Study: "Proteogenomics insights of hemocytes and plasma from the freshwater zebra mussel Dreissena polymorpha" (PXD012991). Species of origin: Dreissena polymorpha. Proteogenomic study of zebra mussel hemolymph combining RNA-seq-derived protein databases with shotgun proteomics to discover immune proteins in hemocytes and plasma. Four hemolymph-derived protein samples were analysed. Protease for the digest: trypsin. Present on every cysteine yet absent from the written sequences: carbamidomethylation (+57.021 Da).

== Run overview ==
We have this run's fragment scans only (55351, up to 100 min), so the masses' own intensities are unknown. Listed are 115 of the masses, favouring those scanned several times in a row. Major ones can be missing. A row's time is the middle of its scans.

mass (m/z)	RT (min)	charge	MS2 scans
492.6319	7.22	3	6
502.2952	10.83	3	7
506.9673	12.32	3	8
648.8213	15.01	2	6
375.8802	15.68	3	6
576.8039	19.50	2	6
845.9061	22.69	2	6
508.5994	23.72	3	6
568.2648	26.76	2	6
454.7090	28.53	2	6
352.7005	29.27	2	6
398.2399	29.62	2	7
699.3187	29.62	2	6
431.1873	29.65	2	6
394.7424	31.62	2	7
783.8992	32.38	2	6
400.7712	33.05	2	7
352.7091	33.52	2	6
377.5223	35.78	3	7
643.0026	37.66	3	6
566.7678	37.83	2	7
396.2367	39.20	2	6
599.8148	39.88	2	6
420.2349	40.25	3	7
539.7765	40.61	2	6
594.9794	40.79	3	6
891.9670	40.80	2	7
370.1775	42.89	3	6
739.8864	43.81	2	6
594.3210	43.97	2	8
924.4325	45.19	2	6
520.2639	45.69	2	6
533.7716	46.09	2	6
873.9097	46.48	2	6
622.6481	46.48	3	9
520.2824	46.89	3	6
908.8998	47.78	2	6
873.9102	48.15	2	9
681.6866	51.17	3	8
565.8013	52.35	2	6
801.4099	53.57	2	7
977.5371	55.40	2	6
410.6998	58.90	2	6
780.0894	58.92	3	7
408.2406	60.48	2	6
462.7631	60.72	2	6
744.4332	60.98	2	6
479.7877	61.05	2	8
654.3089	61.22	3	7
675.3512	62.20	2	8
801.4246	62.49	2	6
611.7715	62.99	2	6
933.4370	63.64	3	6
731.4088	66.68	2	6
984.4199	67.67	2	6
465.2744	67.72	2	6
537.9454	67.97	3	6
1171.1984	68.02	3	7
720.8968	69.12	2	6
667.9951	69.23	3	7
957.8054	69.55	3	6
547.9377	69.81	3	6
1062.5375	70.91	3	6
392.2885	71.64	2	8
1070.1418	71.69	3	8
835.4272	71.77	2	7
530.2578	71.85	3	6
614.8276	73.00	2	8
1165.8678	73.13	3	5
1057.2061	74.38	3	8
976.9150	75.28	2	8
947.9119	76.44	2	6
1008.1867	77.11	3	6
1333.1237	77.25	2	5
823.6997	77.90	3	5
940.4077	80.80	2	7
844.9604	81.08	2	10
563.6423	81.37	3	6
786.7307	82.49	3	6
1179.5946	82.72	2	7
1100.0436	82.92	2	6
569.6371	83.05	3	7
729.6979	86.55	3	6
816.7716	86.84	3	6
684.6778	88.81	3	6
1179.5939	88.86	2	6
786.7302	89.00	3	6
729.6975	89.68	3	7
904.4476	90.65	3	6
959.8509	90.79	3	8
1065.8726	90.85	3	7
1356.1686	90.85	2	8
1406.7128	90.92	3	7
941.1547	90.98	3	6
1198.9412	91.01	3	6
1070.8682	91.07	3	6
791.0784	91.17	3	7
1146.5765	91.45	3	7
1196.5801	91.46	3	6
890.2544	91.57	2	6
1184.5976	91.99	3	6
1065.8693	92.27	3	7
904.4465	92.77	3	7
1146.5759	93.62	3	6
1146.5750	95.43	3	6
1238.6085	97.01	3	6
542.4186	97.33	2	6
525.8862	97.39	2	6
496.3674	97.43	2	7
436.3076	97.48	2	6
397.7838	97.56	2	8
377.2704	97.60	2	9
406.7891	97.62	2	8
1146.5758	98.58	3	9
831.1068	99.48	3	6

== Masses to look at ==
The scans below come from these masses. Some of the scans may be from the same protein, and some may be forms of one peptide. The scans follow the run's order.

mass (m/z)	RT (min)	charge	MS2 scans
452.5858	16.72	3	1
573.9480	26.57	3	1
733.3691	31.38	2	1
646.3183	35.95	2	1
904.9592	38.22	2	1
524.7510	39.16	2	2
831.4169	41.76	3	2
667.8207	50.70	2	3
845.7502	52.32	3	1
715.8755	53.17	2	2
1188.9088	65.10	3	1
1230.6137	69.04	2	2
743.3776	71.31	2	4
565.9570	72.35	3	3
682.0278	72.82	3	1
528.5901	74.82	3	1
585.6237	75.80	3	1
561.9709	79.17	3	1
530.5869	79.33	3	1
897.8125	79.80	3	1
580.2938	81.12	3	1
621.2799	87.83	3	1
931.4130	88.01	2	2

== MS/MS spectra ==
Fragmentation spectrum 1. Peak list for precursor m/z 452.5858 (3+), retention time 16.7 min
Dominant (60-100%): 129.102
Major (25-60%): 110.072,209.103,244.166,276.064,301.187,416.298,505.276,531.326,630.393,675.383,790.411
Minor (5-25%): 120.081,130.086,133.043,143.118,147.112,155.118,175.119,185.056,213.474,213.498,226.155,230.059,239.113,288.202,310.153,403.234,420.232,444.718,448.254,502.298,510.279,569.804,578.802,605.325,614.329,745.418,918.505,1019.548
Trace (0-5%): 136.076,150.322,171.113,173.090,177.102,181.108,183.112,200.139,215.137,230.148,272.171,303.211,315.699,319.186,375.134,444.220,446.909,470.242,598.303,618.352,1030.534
Assignments: 129.102 is y1-H2O, 110.072 is imm H, 505.276 is y5, 209.103 is AH internal, 790.411 is y8, 675.383 is y7, 301.187 is y3, 244.166 is y2, 120.081 is imm F, 569.804 is y11-H2O++, 147.112 is y1, 1019.548 is y10, 448.254 is y4, 143.118 is GL-CO internal, 605.325 is b12++, 130.086 is y1-NH3, 918.505 is y9, 226.155 is y2-H2O, 310.153 is AHT internal, 239.113 is HT internal, 614.329 is y12++, 578.802 is y11++, 510.279 is y10++, 420.232 is b4-H2O, 181.108 is AH-CO internal, 230.148 is TK internal, 446.909 is prec-NH3+++, 618.352 is y6, 200.139 is b2, 319.186 is b3-H2O, 183.112 is b2-NH3, 171.113 is GL internal
Ranked matches:
  KAHTKDGLGFGPK (99%)
Protein: Transgelin (DPMN_050046, A0A9D4CG07)
Another precursor seems to contribute: CDVDIRK (2+, m/z 453.23): 276.064 is b2, 303.211 is y2, 375.134 is b3, 416.298 is y3, 531.326 is y4, 630.393 is y5, 745.418 is y6

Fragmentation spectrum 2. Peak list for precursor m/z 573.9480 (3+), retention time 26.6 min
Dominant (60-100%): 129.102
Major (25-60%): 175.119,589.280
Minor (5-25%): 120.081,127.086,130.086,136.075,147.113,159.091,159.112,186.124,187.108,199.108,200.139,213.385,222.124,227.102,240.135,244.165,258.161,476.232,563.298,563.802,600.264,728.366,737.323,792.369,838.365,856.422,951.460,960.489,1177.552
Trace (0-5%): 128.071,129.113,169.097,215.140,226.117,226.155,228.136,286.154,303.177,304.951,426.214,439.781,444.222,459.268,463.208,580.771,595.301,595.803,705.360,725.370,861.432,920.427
Assignments: 589.280 is y9++, 175.119 is y1, 240.135 is b2-H2O, 1177.552 is y9, 600.264 is y4, 838.365 is y6, 737.323 is y5, 476.232 is y7++, 951.460 is y7, 159.091 is imm W, 129.113 is imm R, 463.208 is y3, 580.771 is y9-NH3++, 286.154 is y2-NH3, 426.214 is b3-H2O, 444.222 is b3, 303.177 is y2
Ranked matches:
  EKWVPEITHHCQR (90%)
Protein: Small monomeric GTPase (DPMN_128980, A0A9D4H4Y2)

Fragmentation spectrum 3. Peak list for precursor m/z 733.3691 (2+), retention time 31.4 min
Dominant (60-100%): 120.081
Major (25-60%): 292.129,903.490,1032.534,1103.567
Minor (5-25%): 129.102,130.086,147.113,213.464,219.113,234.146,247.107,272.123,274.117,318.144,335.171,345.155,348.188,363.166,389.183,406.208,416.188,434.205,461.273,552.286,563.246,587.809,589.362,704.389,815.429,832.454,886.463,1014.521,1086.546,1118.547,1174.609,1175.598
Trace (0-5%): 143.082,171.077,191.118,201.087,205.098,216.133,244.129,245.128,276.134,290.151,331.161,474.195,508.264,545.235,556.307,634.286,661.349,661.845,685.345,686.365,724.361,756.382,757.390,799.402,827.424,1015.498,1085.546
Assignments: 120.081 is imm F, 292.129 is b3, 903.490 is y8, 1103.567 is y10, 1032.534 is y9, 363.166 is b4, 348.188 is y3, 129.102 is y1-H2O, 589.362 is y5, 704.389 is y6, 832.454 is y7, 1174.609 is y11, 587.809 is y11++, 434.205 is b5, 234.146 is y2, 461.273 is y4, 552.286 is y10++, 406.208 is a5, 219.113 is FA internal, 1014.521 is y9-H2O, 272.123 is AAE internal, 147.113 is y1, 815.429 is y7-NH3, 345.155 is b4-H2O, 335.171 is a4, 416.188 is b5-H2O, 274.117 is b3-H2O, 1086.546 is y10-NH3, 886.463 is y8-NH3, 1118.547 is b11, 130.086 is y1-NH3, 563.246 is b6, 143.082 is AA internal, 201.087 is AE internal, 545.235 is b6-H2O, 331.161 is y3-NH3, 1015.498 is y9-NH3, 661.845 is y12++ isotope, 276.134 is GFA internal, 244.129 is DK internal, 191.118 is FA-CO internal, 290.151 is FAA internal, 634.286 is b7, 661.349 is y12++, 1085.546 is y10-H2O, 508.264 is y9-NH3++, 205.098 is GF internal, 724.361 is prec-H2O++, 216.133 is y2-H2O
Ranked matches:
  SGFAAEAQDKINSK (99%)
Protein: Transgelin (DPMN_050046, A0A9D4CG07)

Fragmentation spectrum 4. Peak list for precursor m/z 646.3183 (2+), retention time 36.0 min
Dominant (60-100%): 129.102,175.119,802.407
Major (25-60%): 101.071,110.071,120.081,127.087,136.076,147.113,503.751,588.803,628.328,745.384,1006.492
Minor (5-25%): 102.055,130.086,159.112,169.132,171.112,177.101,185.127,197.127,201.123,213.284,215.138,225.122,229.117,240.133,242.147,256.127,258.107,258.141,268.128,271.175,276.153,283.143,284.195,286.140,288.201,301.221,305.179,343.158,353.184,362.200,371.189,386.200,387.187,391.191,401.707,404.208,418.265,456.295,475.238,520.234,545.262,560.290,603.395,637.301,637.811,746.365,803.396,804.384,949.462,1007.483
Assignments: 175.119 is y1, 802.407 is y7, 120.081 is imm F, 1006.492 is y9, 503.751 is y9++, 745.384 is y6, 588.803 is y11++, 401.707 is y7++, 258.141 is a3, 286.140 is b3, 949.462 is y8, 343.158 is b4, 475.238 is y8++, 102.055 is imm E, 560.290 is y10++, 637.301 is prec-H2O++, 391.191 is y3, 637.811 is prec-NH3++, 520.234 is y4, 268.128 is b3-H2O
Ranked matches:
  DGLGFGPKESER (99%)
Protein: Transgelin (DPMN_050046, A0A9D4CG07)

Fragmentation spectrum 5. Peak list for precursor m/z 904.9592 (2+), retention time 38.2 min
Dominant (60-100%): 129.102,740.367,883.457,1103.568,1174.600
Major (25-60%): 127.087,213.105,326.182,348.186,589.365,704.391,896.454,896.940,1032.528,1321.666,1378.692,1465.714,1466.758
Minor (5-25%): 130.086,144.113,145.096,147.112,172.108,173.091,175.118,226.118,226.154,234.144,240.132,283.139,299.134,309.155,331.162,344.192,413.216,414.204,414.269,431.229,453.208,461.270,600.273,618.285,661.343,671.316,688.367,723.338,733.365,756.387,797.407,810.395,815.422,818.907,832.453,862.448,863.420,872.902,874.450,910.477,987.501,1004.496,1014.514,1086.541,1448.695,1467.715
Compared with scan 3, this peptide measures about 343.18 Da heavier. Recurring here: that scan's y4, y5, y6, y7, y9, y10, y11 and y12++.
Assignments: 1174.600 is y11, 1103.568 is y10, 129.102 is y1-H2O, 1465.714 is y14, 1032.528 is y9, 1378.692 is y13, 348.186 is y3, 896.454 is prec-NH3++, 326.182 is b3-H2O, 589.365 is y5, 704.391 is y6, 1321.666 is y12, 461.270 is y4, 234.144 is y2, 733.365 is y14++, 1448.695 is y14-NH3, 344.192 is b3, 173.091 is b2, 618.285 is b6-NH3, 1014.514 is y9-H2O, 1086.541 is y10-NH3, 331.162 is y3-NH3, 413.216 is b4-H2O, 810.395 is y15-NH3++, 832.453 is y7, 815.422 is y7-NH3, 147.112 is y1, 818.907 is y15++, 145.096 is a2, 661.343 is y12++, 130.086 is y1-NH3
Ranked matches:
  ATK(+43.01)SGFAAEAQDKINSK (85%)
Protein: Transgelin (DPMN_050046, A0A9D4CG07)

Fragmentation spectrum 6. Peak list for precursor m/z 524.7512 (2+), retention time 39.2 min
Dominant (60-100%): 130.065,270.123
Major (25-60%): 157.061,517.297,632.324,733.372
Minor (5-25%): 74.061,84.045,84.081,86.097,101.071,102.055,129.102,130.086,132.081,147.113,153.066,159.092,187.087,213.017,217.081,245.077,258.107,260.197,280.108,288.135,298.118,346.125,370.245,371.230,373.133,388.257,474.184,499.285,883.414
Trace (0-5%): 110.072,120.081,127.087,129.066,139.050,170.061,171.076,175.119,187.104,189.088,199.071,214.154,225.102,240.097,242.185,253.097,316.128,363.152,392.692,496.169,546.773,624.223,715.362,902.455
Assignments: 733.372 is y6, 632.324 is y5, 517.297 is y4, 147.113 is y1, 298.118 is b2-H2O, 288.135 is a2, 260.197 is y2, 74.061 is imm T, 84.081 is imm K-NH3, 129.102 is y1-H2O, 499.285 is y4-H2O, 373.133 is DEQ internal, 84.045 is imm E-H2O, 86.097 is imm L/I, 130.086 is y1-NH3, 474.184 is TDEQ internal, 159.092 is imm W, 371.230 is y3-NH3, 370.245 is y3-H2O, 388.257 is y3, 102.055 is a1, 346.125 is TDE internal, 101.071 is imm Q, 242.185 is y2-H2O, 316.128 is b2, 715.362 is y6-H2O
Ranked matches:
  EWTDEQLK (99%)
Protein: Transgelin (DPMN_050046, A0A9D4CG07)

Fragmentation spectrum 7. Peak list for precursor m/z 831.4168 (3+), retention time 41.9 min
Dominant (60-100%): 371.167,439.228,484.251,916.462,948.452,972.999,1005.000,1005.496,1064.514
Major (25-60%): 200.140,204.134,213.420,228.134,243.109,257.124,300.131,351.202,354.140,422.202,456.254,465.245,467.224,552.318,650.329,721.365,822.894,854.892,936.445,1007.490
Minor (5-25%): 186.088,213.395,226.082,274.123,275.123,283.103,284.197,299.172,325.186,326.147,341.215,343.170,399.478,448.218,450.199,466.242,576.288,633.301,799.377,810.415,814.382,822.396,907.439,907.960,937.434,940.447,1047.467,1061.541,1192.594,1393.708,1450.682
Assignments: 1005.496 is b21-H2O++, 948.452 is y19++, 1064.514 is y11, 972.999 is y20-CH4SO++, 916.462 is y19-CH4SO++, 484.251 is b5, 371.167 is b4, 1005.000 is y20++, 467.224 is b5-NH3, 351.202 is y3, 456.254 is a5, 257.124 is b3, 204.134 is y2, 650.329 is y6, 465.245 is y4, 354.140 is b4-NH3, 200.140 is NI-CO internal, 936.445 is y9, 300.131 is GQN internal, 721.365 is y7, 854.892 is y17-NH3++, 228.134 is NI internal, 243.109 is QN internal, 1007.490 is y10, 1192.594 is y12, 1450.682 is y15, 299.172 is GLQ internal, 186.088 is GQ internal, 1047.467 is y11-NH3, 1061.541 is y21++, 343.170 is a4, 576.288 is y5-NH3, 341.215 is NII internal, 799.377 is y16++, 448.218 is y4-NH3, 633.301 is y6-NH3, 466.242 is b5-H2O, 284.197 is IIG internal
Ranked matches:
  AGQNIIGLQM(+15.99)GSNKGASQAGQNFGK (99%)
Protein: Transgelin (DPMN_050046, A0A9D4CG07)

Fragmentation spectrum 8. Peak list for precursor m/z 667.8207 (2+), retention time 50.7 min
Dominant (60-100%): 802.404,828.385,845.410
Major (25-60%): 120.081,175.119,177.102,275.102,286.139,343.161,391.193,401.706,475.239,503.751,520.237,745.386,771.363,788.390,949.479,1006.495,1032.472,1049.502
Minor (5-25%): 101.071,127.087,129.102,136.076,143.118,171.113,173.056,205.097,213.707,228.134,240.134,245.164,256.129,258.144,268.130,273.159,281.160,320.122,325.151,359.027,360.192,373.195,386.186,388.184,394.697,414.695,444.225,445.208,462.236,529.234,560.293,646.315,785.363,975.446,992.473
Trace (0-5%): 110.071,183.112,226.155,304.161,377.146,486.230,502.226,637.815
Compared with scan 4, the neutral mass is about 43.00 Da heavier. Recurring here: that scan's b3, b4, y1, y3 and y4. Moved by the same mass: that scan's y6 to 788.390, y7 to 845.410, y8 to 992.473, y9 to 1049.502.
Assignments: 845.410 is y7, 828.385 is y7-NH3, 120.081 is imm F, 1032.472 is y9-NH3, 286.139 is b3, 175.119 is y1, 788.390 is y6, 520.237 is y4, 177.102 is GF-CO internal, 391.193 is y3, 1049.502 is y9, 343.161 is b4, 771.363 is y6-NH3, 205.097 is GF internal, 975.446 is y8-NH3, 258.144 is a3, 394.697 is y6++, 388.184 is K(+43.01)ES internal, 173.056 is b2, 992.473 is y8, 171.113 is GL internal, 268.130 is b3-H2O, 386.186 is y6-NH3++, 325.151 is b4-H2O, 143.118 is GL-CO internal, 228.134 is GLG internal, 414.695 is y7-NH3++, 304.161 is y2, 502.226 is y4-H2O
Ranked matches:
  DGLGFGPK(+43.01)ESER (90%)
Protein: Transgelin (DPMN_050046, A0A9D4CG07)

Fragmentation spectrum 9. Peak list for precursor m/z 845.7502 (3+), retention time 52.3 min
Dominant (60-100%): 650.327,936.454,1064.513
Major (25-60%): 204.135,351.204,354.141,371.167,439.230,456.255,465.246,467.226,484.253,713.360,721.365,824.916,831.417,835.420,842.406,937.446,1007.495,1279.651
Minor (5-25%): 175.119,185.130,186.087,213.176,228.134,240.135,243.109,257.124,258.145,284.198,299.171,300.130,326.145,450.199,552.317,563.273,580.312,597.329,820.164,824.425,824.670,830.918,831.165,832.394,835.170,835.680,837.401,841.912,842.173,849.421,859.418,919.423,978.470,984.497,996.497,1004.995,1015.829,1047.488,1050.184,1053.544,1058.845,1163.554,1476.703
Assignments: none
Ranked matches: no peptide assigned

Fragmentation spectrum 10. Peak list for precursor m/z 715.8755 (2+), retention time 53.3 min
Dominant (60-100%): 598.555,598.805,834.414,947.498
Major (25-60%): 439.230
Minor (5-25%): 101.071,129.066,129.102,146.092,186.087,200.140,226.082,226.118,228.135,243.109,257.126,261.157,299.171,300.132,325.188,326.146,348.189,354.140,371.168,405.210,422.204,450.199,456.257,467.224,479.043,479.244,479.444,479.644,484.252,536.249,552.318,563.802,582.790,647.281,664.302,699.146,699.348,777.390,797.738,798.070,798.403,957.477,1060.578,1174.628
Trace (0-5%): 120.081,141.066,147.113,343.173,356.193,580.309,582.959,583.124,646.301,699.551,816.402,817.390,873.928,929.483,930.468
Compared with scan 7, this peptide measures about 1061.49 Da lighter. Shared peaks include scan 7's b3, b4 and b5.
Assignments: 947.498 is y9, 834.414 is y8, 101.071 is a2, 536.249 is y5, 371.168 is b4, 354.140 is b4-NH3, 405.210 is y4, 484.252 is b5, 257.126 is b3, 467.224 is b5-NH3, 664.302 is y6, 129.102 is y1-H2O, 777.390 is y7, 456.257 is a5, 1174.628 is y11, 243.109 is QN internal, 647.281 is y6-NH3, 228.135 is NI internal, 1060.578 is y10, 186.087 is GQ internal, 200.140 is NI-CO internal, 129.066 is b2, 299.171 is GLQ internal, 300.132 is GQN internal, 261.157 is y2, 348.189 is y3, 930.468 is y9-NH3, 816.402 is y8-H2O, 356.193 is QNI internal, 929.483 is y9-H2O, 817.390 is y8-NH3, 580.309 is b6-NH3, 646.301 is y6-H2O, 343.173 is a4, 147.113 is y1
Ranked matches:
  AGQNIIGLQMGSNK (99%)
Protein: Transgelin (DPMN_050046, A0A9D4CG07)

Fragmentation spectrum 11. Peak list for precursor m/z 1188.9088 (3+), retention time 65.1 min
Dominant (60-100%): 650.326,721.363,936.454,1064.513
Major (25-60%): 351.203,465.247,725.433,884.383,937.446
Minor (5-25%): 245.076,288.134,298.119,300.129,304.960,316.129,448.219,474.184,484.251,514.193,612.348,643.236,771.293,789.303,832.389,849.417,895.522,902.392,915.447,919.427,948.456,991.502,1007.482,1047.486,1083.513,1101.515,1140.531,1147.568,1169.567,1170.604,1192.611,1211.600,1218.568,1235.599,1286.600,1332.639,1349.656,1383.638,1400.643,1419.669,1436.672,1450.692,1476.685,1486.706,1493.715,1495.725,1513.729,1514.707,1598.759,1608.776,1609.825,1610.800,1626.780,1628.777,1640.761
Against scan 7, this peptide measures about 1072.48 Da heavier. Recurring here: that scan's y3, y4, y6, y7, y9, y10 and y11.
Assignments: 1064.513 is y11, 650.326 is y6, 721.363 is y7, 936.454 is y9, 465.247 is y4, 351.203 is y3, 884.383 is b7-H2O, 832.389 is y8-NH3, 902.392 is b7, 1083.513 is b9-H2O, 643.236 is b5-H2O, 1493.715 is y15, 1047.486 is y11-NH3, 288.134 is a2, 1101.515 is b9, 298.119 is b2-H2O, 1007.482 is y10, 514.193 is b4-H2O, 789.303 is b6, 1235.599 is y12, 1400.643 is b12, 849.417 is y8, 1476.685 is y15-NH3, 1513.729 is b13, 1349.656 is y13, 771.293 is b6-H2O, 1495.725 is b13-H2O, 448.219 is y4-NH3, 1286.600 is b11, 1332.639 is y13-NH3, 300.129 is GQN internal, 1598.759 is b30-H2O++, 245.076 is DE internal, 1140.531 is b10-H2O, 316.129 is b2, 1436.672 is y14, 1640.761 is y16, 919.427 is y9-NH3, 474.184 is TDEQ internal, 1486.706 is b28++, 1419.669 is y14-NH3
Ranked matches:
  EWTDEQLKAGQNIIGLQM(+15.99)GSNK(+43.01)GASQAGQNFGK (90%)
Protein: Transgelin (DPMN_050046, A0A9D4CG07)

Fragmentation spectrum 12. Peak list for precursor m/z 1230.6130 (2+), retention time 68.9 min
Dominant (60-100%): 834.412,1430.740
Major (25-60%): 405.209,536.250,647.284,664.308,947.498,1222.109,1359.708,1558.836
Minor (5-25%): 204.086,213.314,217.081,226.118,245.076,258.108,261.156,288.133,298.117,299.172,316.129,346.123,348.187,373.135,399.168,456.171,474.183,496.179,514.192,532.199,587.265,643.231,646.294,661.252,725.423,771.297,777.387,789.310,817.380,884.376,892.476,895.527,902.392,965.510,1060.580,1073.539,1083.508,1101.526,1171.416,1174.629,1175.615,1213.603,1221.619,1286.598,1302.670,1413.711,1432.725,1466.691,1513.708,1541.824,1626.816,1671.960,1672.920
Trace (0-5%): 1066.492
Against scan 10, this peptide measures about 1029.47 Da heavier. The peaks in common include scan 10's y4, y5, y6, y7, y8, y9, y10 and y11. Moved by the same mass: scan 10's b3 to 1286.598 (b11 here), b5 to 1513.708 (b13 here).
Assignments: 834.412 is y8, 1430.740 is y14, 536.250 is y5, 1359.708 is y13, 405.209 is y4, 947.498 is y9, 664.308 is y6, 1558.836 is y15, 1222.109 is prec-NH3++, 647.284 is y6-NH3, 1101.526 is b9, 902.392 is b7, 261.156 is y2, 1174.629 is y11, 1083.508 is b9-H2O, 789.310 is b6, 298.117 is b2-H2O, 643.231 is b5-H2O, 1060.580 is y10, 884.376 is b7-H2O, 777.387 is y7, 514.192 is b4-H2O, 1221.619 is prec-H2O++, 661.252 is b5, 346.123 is TDE internal, 646.294 is y6-H2O, 348.187 is y3, 373.135 is DEQ internal, 245.076 is DE internal, 288.133 is a2, 771.297 is b6-H2O, 532.199 is b4, 474.183 is TDEQ internal, 217.081 is TD internal, 1626.816 is b14, 258.108 is EQ internal, 399.168 is b3-H2O, 1541.824 is y15-NH3, 1513.708 is b13, 316.129 is b2, 1302.670 is y12, 817.380 is y8-NH3, 1413.711 is y14-NH3, 299.172 is GLQ internal, 1286.598 is b11
Ranked matches:
  EWTDEQLKAGQNIIGLQMGSNK (99%)
Protein: Transgelin (DPMN_050046, A0A9D4CG07)

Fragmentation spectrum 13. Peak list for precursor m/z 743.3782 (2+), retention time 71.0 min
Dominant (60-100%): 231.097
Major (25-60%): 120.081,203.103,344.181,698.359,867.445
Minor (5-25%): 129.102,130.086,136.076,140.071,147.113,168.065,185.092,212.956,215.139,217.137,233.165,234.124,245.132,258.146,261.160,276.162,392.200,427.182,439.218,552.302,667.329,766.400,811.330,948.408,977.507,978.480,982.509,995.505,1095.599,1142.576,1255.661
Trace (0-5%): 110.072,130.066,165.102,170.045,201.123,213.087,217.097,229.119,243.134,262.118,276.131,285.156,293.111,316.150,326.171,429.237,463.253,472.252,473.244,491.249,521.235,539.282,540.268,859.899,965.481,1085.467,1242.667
Assignments: 231.097 is b2, 203.103 is a2, 120.081 is imm F, 344.181 is b3, 867.445 is y7, 1142.576 is y9, 233.165 is LF-CO internal, 978.480 is y8-NH3, 439.218 is y3, 995.505 is y8, 552.302 is y4, 667.329 is y5, 766.400 is y6, 129.102 is y1-H2O, 1255.661 is y10, 147.113 is y1, 261.160 is LF internal, 136.076 is imm Y, 258.146 is y2-H2O, 215.139 is EL-CO internal, 130.086 is y1-NH3, 316.150 is TVD internal, 213.087 is b2-H2O, 326.171 is b3-H2O, 229.119 is DL internal, 201.123 is TV internal, 243.134 is EL internal, 463.253 is a4, 429.237 is TVDL internal, 473.244 is b4-H2O, 491.249 is b4, 293.111 is YE internal
Ranked matches:
  TELFQTVDLYEK (99%)
Protein: Transgelin (DPMN_050046, A0A9D4CG07)
Another precursor seems to contribute: MIFINGIPGANPSR (2+, m/z 743.90): 245.132 is b2, 392.200 is b3, 698.359 is y7, 982.509 is y10, 1242.667 is y12

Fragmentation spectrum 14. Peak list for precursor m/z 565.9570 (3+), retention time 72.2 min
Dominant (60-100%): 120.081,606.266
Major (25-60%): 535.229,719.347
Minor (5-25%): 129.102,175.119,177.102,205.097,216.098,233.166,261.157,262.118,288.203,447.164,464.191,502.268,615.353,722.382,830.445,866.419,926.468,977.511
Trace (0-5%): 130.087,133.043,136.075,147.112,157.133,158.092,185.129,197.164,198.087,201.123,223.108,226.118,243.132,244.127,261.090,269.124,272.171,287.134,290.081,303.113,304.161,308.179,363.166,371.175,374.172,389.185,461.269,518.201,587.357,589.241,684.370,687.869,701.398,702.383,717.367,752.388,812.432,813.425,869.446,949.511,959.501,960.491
Assignments: 606.266 is y5, 120.081 is imm F, 535.229 is y4, 719.347 is y6, 175.119 is y1, 830.445 is b7, 866.419 is y7, 502.268 is b4, 464.191 is y3, 977.511 is b8, 615.353 is b5, 216.098 is SQ internal, 447.164 is y3-NH3, 261.157 is FL internal, 233.166 is FL-CO internal, 684.370 is b6-H2O, 374.172 is MEL internal, 304.161 is y2, 133.043 is imm C(cam), 201.123 is IS internal, 587.357 is a5, 389.185 is b3, 702.383 is b6, 812.432 is b7-H2O, 261.090 is ME internal, 287.134 is y2-NH3, 185.129 is LA internal, 363.166 is SQF internal, 949.511 is a8, 158.092 is y1-NH3, 308.179 is b5++, 303.113 is AAC internal, 589.241 is y5-NH3, 290.081 is CE internal, 371.175 is b3-H2O, 518.201 is y4-NH3, 157.133 is LA-CO internal, 198.087 is SQ-H2O internal, 959.501 is b8-H2O, 960.491 is b8-NH3, 243.132 is EL internal
Ranked matches:
  KMELISQFLAACER (99%)
Protein: Transgelin (DPMN_050046, A0A9D4CG07)

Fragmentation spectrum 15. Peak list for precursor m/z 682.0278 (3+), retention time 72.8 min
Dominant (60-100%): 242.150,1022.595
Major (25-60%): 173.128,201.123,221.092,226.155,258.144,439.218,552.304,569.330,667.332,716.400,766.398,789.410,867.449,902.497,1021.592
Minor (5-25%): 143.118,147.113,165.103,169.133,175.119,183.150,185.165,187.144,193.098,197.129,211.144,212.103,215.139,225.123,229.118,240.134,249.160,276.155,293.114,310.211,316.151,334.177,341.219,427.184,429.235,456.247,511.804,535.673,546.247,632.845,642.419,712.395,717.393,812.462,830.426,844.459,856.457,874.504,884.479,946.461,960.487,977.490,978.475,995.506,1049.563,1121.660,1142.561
Relative to scan 13, this peptide measures about 558.32 Da heavier. Shared peaks include that scan's y1, y3, y4, y5, y6, y7, y8 and y9. Moved by the same mass: scan 13's b2 to 789.410 (b7 here), b3 to 902.497 (b8 here), b4 to 1049.563 (b9 here).
Assignments: 902.497 is b8, 867.449 is y7, 221.092 is b2, 667.332 is y5, 569.330 is PKTEL internal, 439.218 is y3, 552.304 is y4, 766.398 is y6, 716.400 is PKTELF internal, 258.144 is y2-H2O, 789.410 is b7, 978.475 is y8-NH3, 147.113 is y1, 316.151 is TVD internal, 276.155 is y2, 995.506 is y8, 1049.563 is b9, 456.247 is PKTE internal, 334.177 is b3, 1142.561 is y9, 977.490 is y8-H2O, 429.235 is TVDL internal, 874.504 is a8, 193.098 is a2, 884.479 is b8-H2O
Ranked matches:
  YGLPKTELFQTVDLYEK (99%)
Protein: Transgelin (DPMN_050046, A0A9D4CG07)

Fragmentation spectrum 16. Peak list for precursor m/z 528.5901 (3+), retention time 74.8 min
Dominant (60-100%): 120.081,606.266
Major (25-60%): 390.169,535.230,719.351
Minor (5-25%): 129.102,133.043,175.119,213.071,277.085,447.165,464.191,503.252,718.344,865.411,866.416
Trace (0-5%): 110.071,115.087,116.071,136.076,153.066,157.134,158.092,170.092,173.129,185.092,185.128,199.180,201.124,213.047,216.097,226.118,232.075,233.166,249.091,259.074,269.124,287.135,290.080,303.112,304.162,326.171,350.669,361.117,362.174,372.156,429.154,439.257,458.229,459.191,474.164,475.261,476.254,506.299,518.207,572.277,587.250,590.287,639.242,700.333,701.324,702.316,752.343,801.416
Compared with scan 14, this peptide measures about 112.10 Da lighter. Recurring here: that scan's y1, y2, y3, y4, y5, y6 and y7. Shifted by that mass: that scan's b3 to 277.085 (b2 here), b4 to 390.169 (b3 here), b5 to 503.252 (b4 here), b6 to 590.287 (b5 here), b7 to 718.344 (b6 here).
Assignments: 606.266 is y5, 120.081 is imm F, 390.169 is b3, 535.230 is y4, 719.351 is y6, 277.085 is b2, 175.119 is y1, 503.252 is b4, 464.191 is y3, 866.416 is y7, 718.344 is b6, 447.165 is y3-NH3, 133.043 is imm C(cam), 865.411 is b7, 475.261 is a4, 700.333 is b6-H2O, 572.277 is b5-H2O, 518.207 is y4-NH3, 326.171 is b3-CH4SO, 304.162 is y2, 157.134 is LA-CO internal, 590.287 is b5, 185.128 is LA internal, 303.112 is AAC internal, 232.075 is AC internal, 290.080 is CE internal, 362.174 is a3, 439.257 is b4-CH4SO, 801.416 is b7-CH4SO, 701.324 is b6-NH3, 287.135 is y2-NH3, 259.074 is b2-H2O, 216.097 is SQ internal, 173.129 is IS-CO internal, 702.316 is y6-NH3, 201.124 is IS internal, 158.092 is y1-NH3, 372.156 is b3-H2O, 361.117 is ACE internal, 249.091 is a2
Ranked matches:
  M(+15.99)ELISQFLAACER (99%)
Protein: Transgelin (DPMN_050046, A0A9D4CG07)

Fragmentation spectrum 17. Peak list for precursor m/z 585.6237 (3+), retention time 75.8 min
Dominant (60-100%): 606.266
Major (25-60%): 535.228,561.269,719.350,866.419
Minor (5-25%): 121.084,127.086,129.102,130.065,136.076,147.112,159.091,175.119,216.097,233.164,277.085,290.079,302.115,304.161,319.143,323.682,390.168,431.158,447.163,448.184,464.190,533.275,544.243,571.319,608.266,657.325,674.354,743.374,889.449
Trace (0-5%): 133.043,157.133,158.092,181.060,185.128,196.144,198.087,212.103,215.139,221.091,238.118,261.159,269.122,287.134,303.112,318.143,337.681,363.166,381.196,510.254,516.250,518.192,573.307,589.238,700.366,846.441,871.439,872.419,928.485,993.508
Relative to scan 14, the neutral mass is about 59.00 Da heavier. Recurring here: scan 14's y1, y2, y3, y4, y5, y6 and y7. Shifted by that mass, divided by the ion's charge: that scan's b3 to 448.184, b4 to 561.269, b5 to 674.354, b5++ to 337.681, b7 to 889.449.
Assignments: 606.266 is y5, 719.350 is y6, 535.228 is y4, 561.269 is b4, 866.419 is y7, 175.119 is y1, 464.190 is y3, 674.354 is b5, 544.243 is b4-NH3, 216.097 is SQ internal, 448.184 is b3, 889.449 is b7, 431.158 is b3-NH3, 233.164 is FL-CO internal, 447.163 is y3-NH3, 743.374 is b6-H2O, 390.168 is M(+15.99)EL internal, 302.115 is b2-NH3, 657.325 is b5-NH3, 304.161 is y2, 319.143 is b2, 277.085 is M(+15.99)E internal, 533.275 is a4, 290.079 is CE internal, 198.087 is SQ-H2O internal, 157.133 is LA-CO internal, 287.134 is y2-NH3, 871.439 is b7-H2O, 337.681 is b5++, 381.196 is b6++, 133.043 is imm C(cam), 872.419 is b7-NH3, 158.092 is y1-NH3, 589.238 is y5-NH3, 303.112 is AAC internal, 363.166 is SQF internal, 185.128 is LA internal, 261.159 is FL internal
Ranked matches:
  (+43.01)-KM(+15.99)ELISQFLAACER (85%)
Protein: Transgelin (DPMN_050046, A0A9D4CG07)

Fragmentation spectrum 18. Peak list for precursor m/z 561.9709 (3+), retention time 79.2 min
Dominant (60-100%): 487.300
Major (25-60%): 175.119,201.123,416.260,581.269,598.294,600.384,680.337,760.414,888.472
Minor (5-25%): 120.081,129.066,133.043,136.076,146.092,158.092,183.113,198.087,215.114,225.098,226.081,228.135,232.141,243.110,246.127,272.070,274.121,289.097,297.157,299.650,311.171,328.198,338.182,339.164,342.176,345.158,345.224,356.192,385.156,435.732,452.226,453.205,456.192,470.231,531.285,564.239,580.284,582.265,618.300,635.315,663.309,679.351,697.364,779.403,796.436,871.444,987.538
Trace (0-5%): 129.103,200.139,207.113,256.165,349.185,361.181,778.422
Assignments: 487.300 is y5, 760.414 is y7, 888.472 is y8, 600.384 is y6, 416.260 is y4, 581.269 is b5-NH3, 175.119 is y1, 598.294 is b5, 680.337 is b6-NH3, 228.135 is NL internal, 871.444 is y8-NH3, 697.364 is b6, 470.231 is b4, 243.110 is b2, 246.127 is CI-CO internal, 580.284 is b5-H2O, 232.141 is y2, 345.224 is y3, 133.043 is imm C(cam), 356.192 is b3, 987.538 is y9, 679.351 is b6-H2O, 328.198 is a3, 453.205 is b4-NH3, 215.114 is a2, 339.164 is b3-NH3, 158.092 is y1-NH3, 779.403 is b7-NH3, 342.176 is NLN internal, 226.081 is b2-NH3, 796.436 is b7, 345.158 is CIA internal, 289.097 is QC internal, 452.226 is b4-H2O, 225.098 is b2-H2O, 338.182 is b3-H2O, 274.121 is CI internal, 200.139 is NL-CO internal, 778.422 is y14++, 256.165 is IAA internal
Ranked matches:
  QNLNQVVQCIAALGR (99%)
Protein: Transgelin (DPMN_050046, A0A9D4CG07)

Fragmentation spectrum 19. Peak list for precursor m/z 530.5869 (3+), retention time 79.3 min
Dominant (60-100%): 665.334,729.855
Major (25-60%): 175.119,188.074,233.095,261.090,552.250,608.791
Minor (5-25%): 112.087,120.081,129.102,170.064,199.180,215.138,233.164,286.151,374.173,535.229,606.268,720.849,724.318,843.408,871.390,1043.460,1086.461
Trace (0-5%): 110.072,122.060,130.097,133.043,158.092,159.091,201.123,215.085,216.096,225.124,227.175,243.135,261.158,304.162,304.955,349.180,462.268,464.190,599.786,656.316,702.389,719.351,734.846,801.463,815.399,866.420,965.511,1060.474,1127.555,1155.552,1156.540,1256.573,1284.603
Assignments: none
Ranked matches: no peptide assigned

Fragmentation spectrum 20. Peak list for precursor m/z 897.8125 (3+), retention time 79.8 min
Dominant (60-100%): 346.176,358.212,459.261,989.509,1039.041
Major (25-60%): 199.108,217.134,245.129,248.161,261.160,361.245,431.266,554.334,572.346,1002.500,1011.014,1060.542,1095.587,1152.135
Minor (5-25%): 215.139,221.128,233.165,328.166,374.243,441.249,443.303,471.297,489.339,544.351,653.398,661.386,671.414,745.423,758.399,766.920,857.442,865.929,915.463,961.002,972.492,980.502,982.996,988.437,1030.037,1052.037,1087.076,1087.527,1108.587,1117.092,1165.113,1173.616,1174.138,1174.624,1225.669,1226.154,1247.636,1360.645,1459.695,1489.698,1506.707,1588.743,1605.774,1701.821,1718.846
Assignments: none
Ranked matches: not identified

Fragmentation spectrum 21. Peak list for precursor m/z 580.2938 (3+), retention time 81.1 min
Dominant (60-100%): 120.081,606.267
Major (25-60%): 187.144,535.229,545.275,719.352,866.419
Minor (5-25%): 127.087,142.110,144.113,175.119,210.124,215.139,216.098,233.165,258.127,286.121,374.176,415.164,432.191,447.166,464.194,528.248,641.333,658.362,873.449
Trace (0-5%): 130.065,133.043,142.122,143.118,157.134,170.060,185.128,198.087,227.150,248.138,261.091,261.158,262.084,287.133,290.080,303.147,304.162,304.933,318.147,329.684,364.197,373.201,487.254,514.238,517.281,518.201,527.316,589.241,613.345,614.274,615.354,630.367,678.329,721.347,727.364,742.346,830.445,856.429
Against scan 17, this peptide measures about 15.99 Da lighter. Shared peaks include that scan's y1, y2, y3, y4, y5, y6 and y7. Moved by the same mass, divided by the ion's charge: that scan's b2 to 303.147, b3 to 432.191, b4 to 545.275, b5 to 658.362, b5++ to 329.684.
Assignments: 606.267 is y5, 120.081 is imm F, 719.352 is y6, 535.229 is y4, 545.275 is b4, 866.419 is y7, 175.119 is y1, 464.194 is y3, 432.191 is b3, 216.098 is SQ internal, 658.362 is b5, 415.164 is b3-NH3, 233.165 is FL-CO internal, 873.449 is b7, 447.166 is y3-NH3, 528.248 is b4-NH3, 286.121 is b2-NH3, 144.113 is a1, 374.176 is MEL internal, 641.333 is b5-NH3, 303.147 is b2, 198.087 is SQ-H2O internal, 856.429 is b7-NH3, 329.684 is b5++, 261.158 is FL internal, 364.197 is b6-H2O++, 261.091 is ME internal, 290.080 is CE internal, 589.241 is y5-NH3, 304.162 is y2, 133.043 is imm C(cam), 517.281 is a4, 185.128 is LA internal, 630.367 is a5, 157.134 is LA-CO internal, 518.201 is y4-NH3, 262.084 is CE-CO internal, 373.201 is b6++, 287.133 is y2-NH3
Ranked matches:
  (+43.01)-KMELISQFLAACER (60%)
  K(+43.01)MELISQFLAACER (30%)
The peaks do not settle the modification site.
Protein: Transgelin (DPMN_050046, A0A9D4CG07)

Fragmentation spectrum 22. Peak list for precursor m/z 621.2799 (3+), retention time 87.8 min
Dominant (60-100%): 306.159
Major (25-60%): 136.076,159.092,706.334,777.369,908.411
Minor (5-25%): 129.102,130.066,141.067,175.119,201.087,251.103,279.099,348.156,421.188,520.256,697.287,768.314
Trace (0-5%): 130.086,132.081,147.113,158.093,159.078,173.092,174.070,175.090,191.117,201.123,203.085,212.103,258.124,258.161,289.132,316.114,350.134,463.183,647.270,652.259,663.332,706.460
Assignments: 306.159 is y2, 706.334 is y5, 777.369 is y6, 908.411 is y7, 136.076 is imm Y, 159.092 is imm W, 175.119 is y1, 520.256 is y4, 421.188 is y3, 279.099 is b2, 201.087 is AE internal, 141.067 is AS-H2O internal, 251.103 is a2, 697.287 is b6, 768.314 is b7, 348.156 is AEF internal, 350.134 is b3, 289.132 is y2-NH3, 158.093 is y1-NH3, 463.183 is DAEF internal, 316.114 is DAE internal, 159.078 is AS internal, 175.090 is MA-CO internal, 258.124 is AW internal, 203.085 is MA internal, 173.092 is AE-CO internal
Ranked matches:
  YDAEFAASVMAWVDMR (99%)
Protein: Transgelin (DPMN_050046, A0A9D4CG07)

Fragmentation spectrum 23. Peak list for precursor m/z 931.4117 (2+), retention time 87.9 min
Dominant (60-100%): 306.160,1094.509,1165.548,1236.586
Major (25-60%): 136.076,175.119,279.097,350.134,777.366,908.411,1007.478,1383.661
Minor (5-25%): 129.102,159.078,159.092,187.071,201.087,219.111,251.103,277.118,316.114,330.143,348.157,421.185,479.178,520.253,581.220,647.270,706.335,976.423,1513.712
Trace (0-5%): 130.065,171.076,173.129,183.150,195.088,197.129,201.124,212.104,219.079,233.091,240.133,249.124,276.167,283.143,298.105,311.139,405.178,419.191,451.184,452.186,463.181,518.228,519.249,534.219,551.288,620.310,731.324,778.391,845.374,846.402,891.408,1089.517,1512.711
The same neutral mass as scan 22, in a different charge state and at about the same time. Shared peaks include that scan's b3, y1, y2, y3, y4, y5, y6 and y7.
Assignments: 306.160 is y2, 1165.548 is y10, 1094.509 is y9, 1236.586 is y11, 908.411 is y7, 279.097 is b2, 1383.661 is y12, 136.076 is imm Y, 1007.478 is y8, 350.134 is b3, 175.119 is y1, 777.366 is y6, 706.335 is y5, 201.087 is AE internal, 159.092 is imm W, 316.114 is DAE internal, 251.103 is a2, 348.157 is AEF internal, 421.185 is y3, 277.118 is EF internal, 187.071 is DA internal, 520.253 is y4, 479.178 is b4, 1513.712 is y13 isotope, 219.111 is FA internal, 159.078 is AS internal, 330.143 is AEF-H2O internal, 249.124 is EF-CO internal, 463.181 is DAEF internal, 419.191 is AEFA internal, 1512.711 is y13, 451.184 is a4, 298.105 is DAE-H2O internal
Ranked matches:
  YDAEFAASVMAWVDMR (90%)
Protein: Transgelin (DPMN_050046, A0A9D4CG07)

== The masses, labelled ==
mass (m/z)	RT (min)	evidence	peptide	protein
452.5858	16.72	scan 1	KAHTKDGLGFGPK	Transgelin (A0A9D4CG07)
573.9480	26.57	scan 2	EKWVPEITHHCQR	Small monomeric GTPase (A0A9D4H4Y2)
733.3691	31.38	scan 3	SGFAAEAQDKINSK	Transgelin (A0A9D4CG07)
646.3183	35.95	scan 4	DGLGFGPKESER	Transgelin (A0A9D4CG07)
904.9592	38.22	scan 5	ATK(+43.01)SGFAAEAQDKINSK	Transgelin (A0A9D4CG07)
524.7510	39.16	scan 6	EWTDEQLK	Transgelin (A0A9D4CG07)
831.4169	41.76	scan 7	AGQNIIGLQM(+15.99)GSNKGASQAGQNFGK	Transgelin (A0A9D4CG07)
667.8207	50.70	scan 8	DGLGFGPK(+43.01)ESER	Transgelin (A0A9D4CG07)
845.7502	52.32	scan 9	unlabelled	-
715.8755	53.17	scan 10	AGQNIIGLQMGSNK	Transgelin (A0A9D4CG07)
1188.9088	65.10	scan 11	EWTDEQLKAGQNIIGLQM(+15.99)GSNK(+43.01)GASQAGQNFGK	Transgelin (A0A9D4CG07)
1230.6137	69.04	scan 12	EWTDEQLKAGQNIIGLQMGSNK	Transgelin (A0A9D4CG07)
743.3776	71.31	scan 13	TELFQTVDLYEK	Transgelin (A0A9D4CG07)
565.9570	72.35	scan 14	KMELISQFLAACER	Transgelin (A0A9D4CG07)
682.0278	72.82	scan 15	YGLPKTELFQTVDLYEK	Transgelin (A0A9D4CG07)
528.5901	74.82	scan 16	M(+15.99)ELISQFLAACER	Transgelin (A0A9D4CG07)
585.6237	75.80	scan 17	(+43.01)-KM(+15.99)ELISQFLAACER	Transgelin (A0A9D4CG07)
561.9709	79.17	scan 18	QNLNQVVQCIAALGR	Transgelin (A0A9D4CG07)
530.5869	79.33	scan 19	unlabelled	-
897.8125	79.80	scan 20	unlabelled	-
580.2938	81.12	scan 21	(+43.01)-KMELISQFLAACER (site uncertain)	Transgelin (A0A9D4CG07)
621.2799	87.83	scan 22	YDAEFAASVMAWVDMR	Transgelin (A0A9D4CG07)
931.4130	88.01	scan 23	YDAEFAASVMAWVDMR	Transgelin (A0A9D4CG07)

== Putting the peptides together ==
- Scans 1, 3, 4, 5, 6, 7, 8, 10, 11, 12, 13, 14, 15, 16, 17, 18, 21, 22 and 23: 15 peptides of Transgelin (DPMN_050046, A0A9D4CG07). These scans cover residues 5-37, 88-150 and 154-186 of its 192 residues.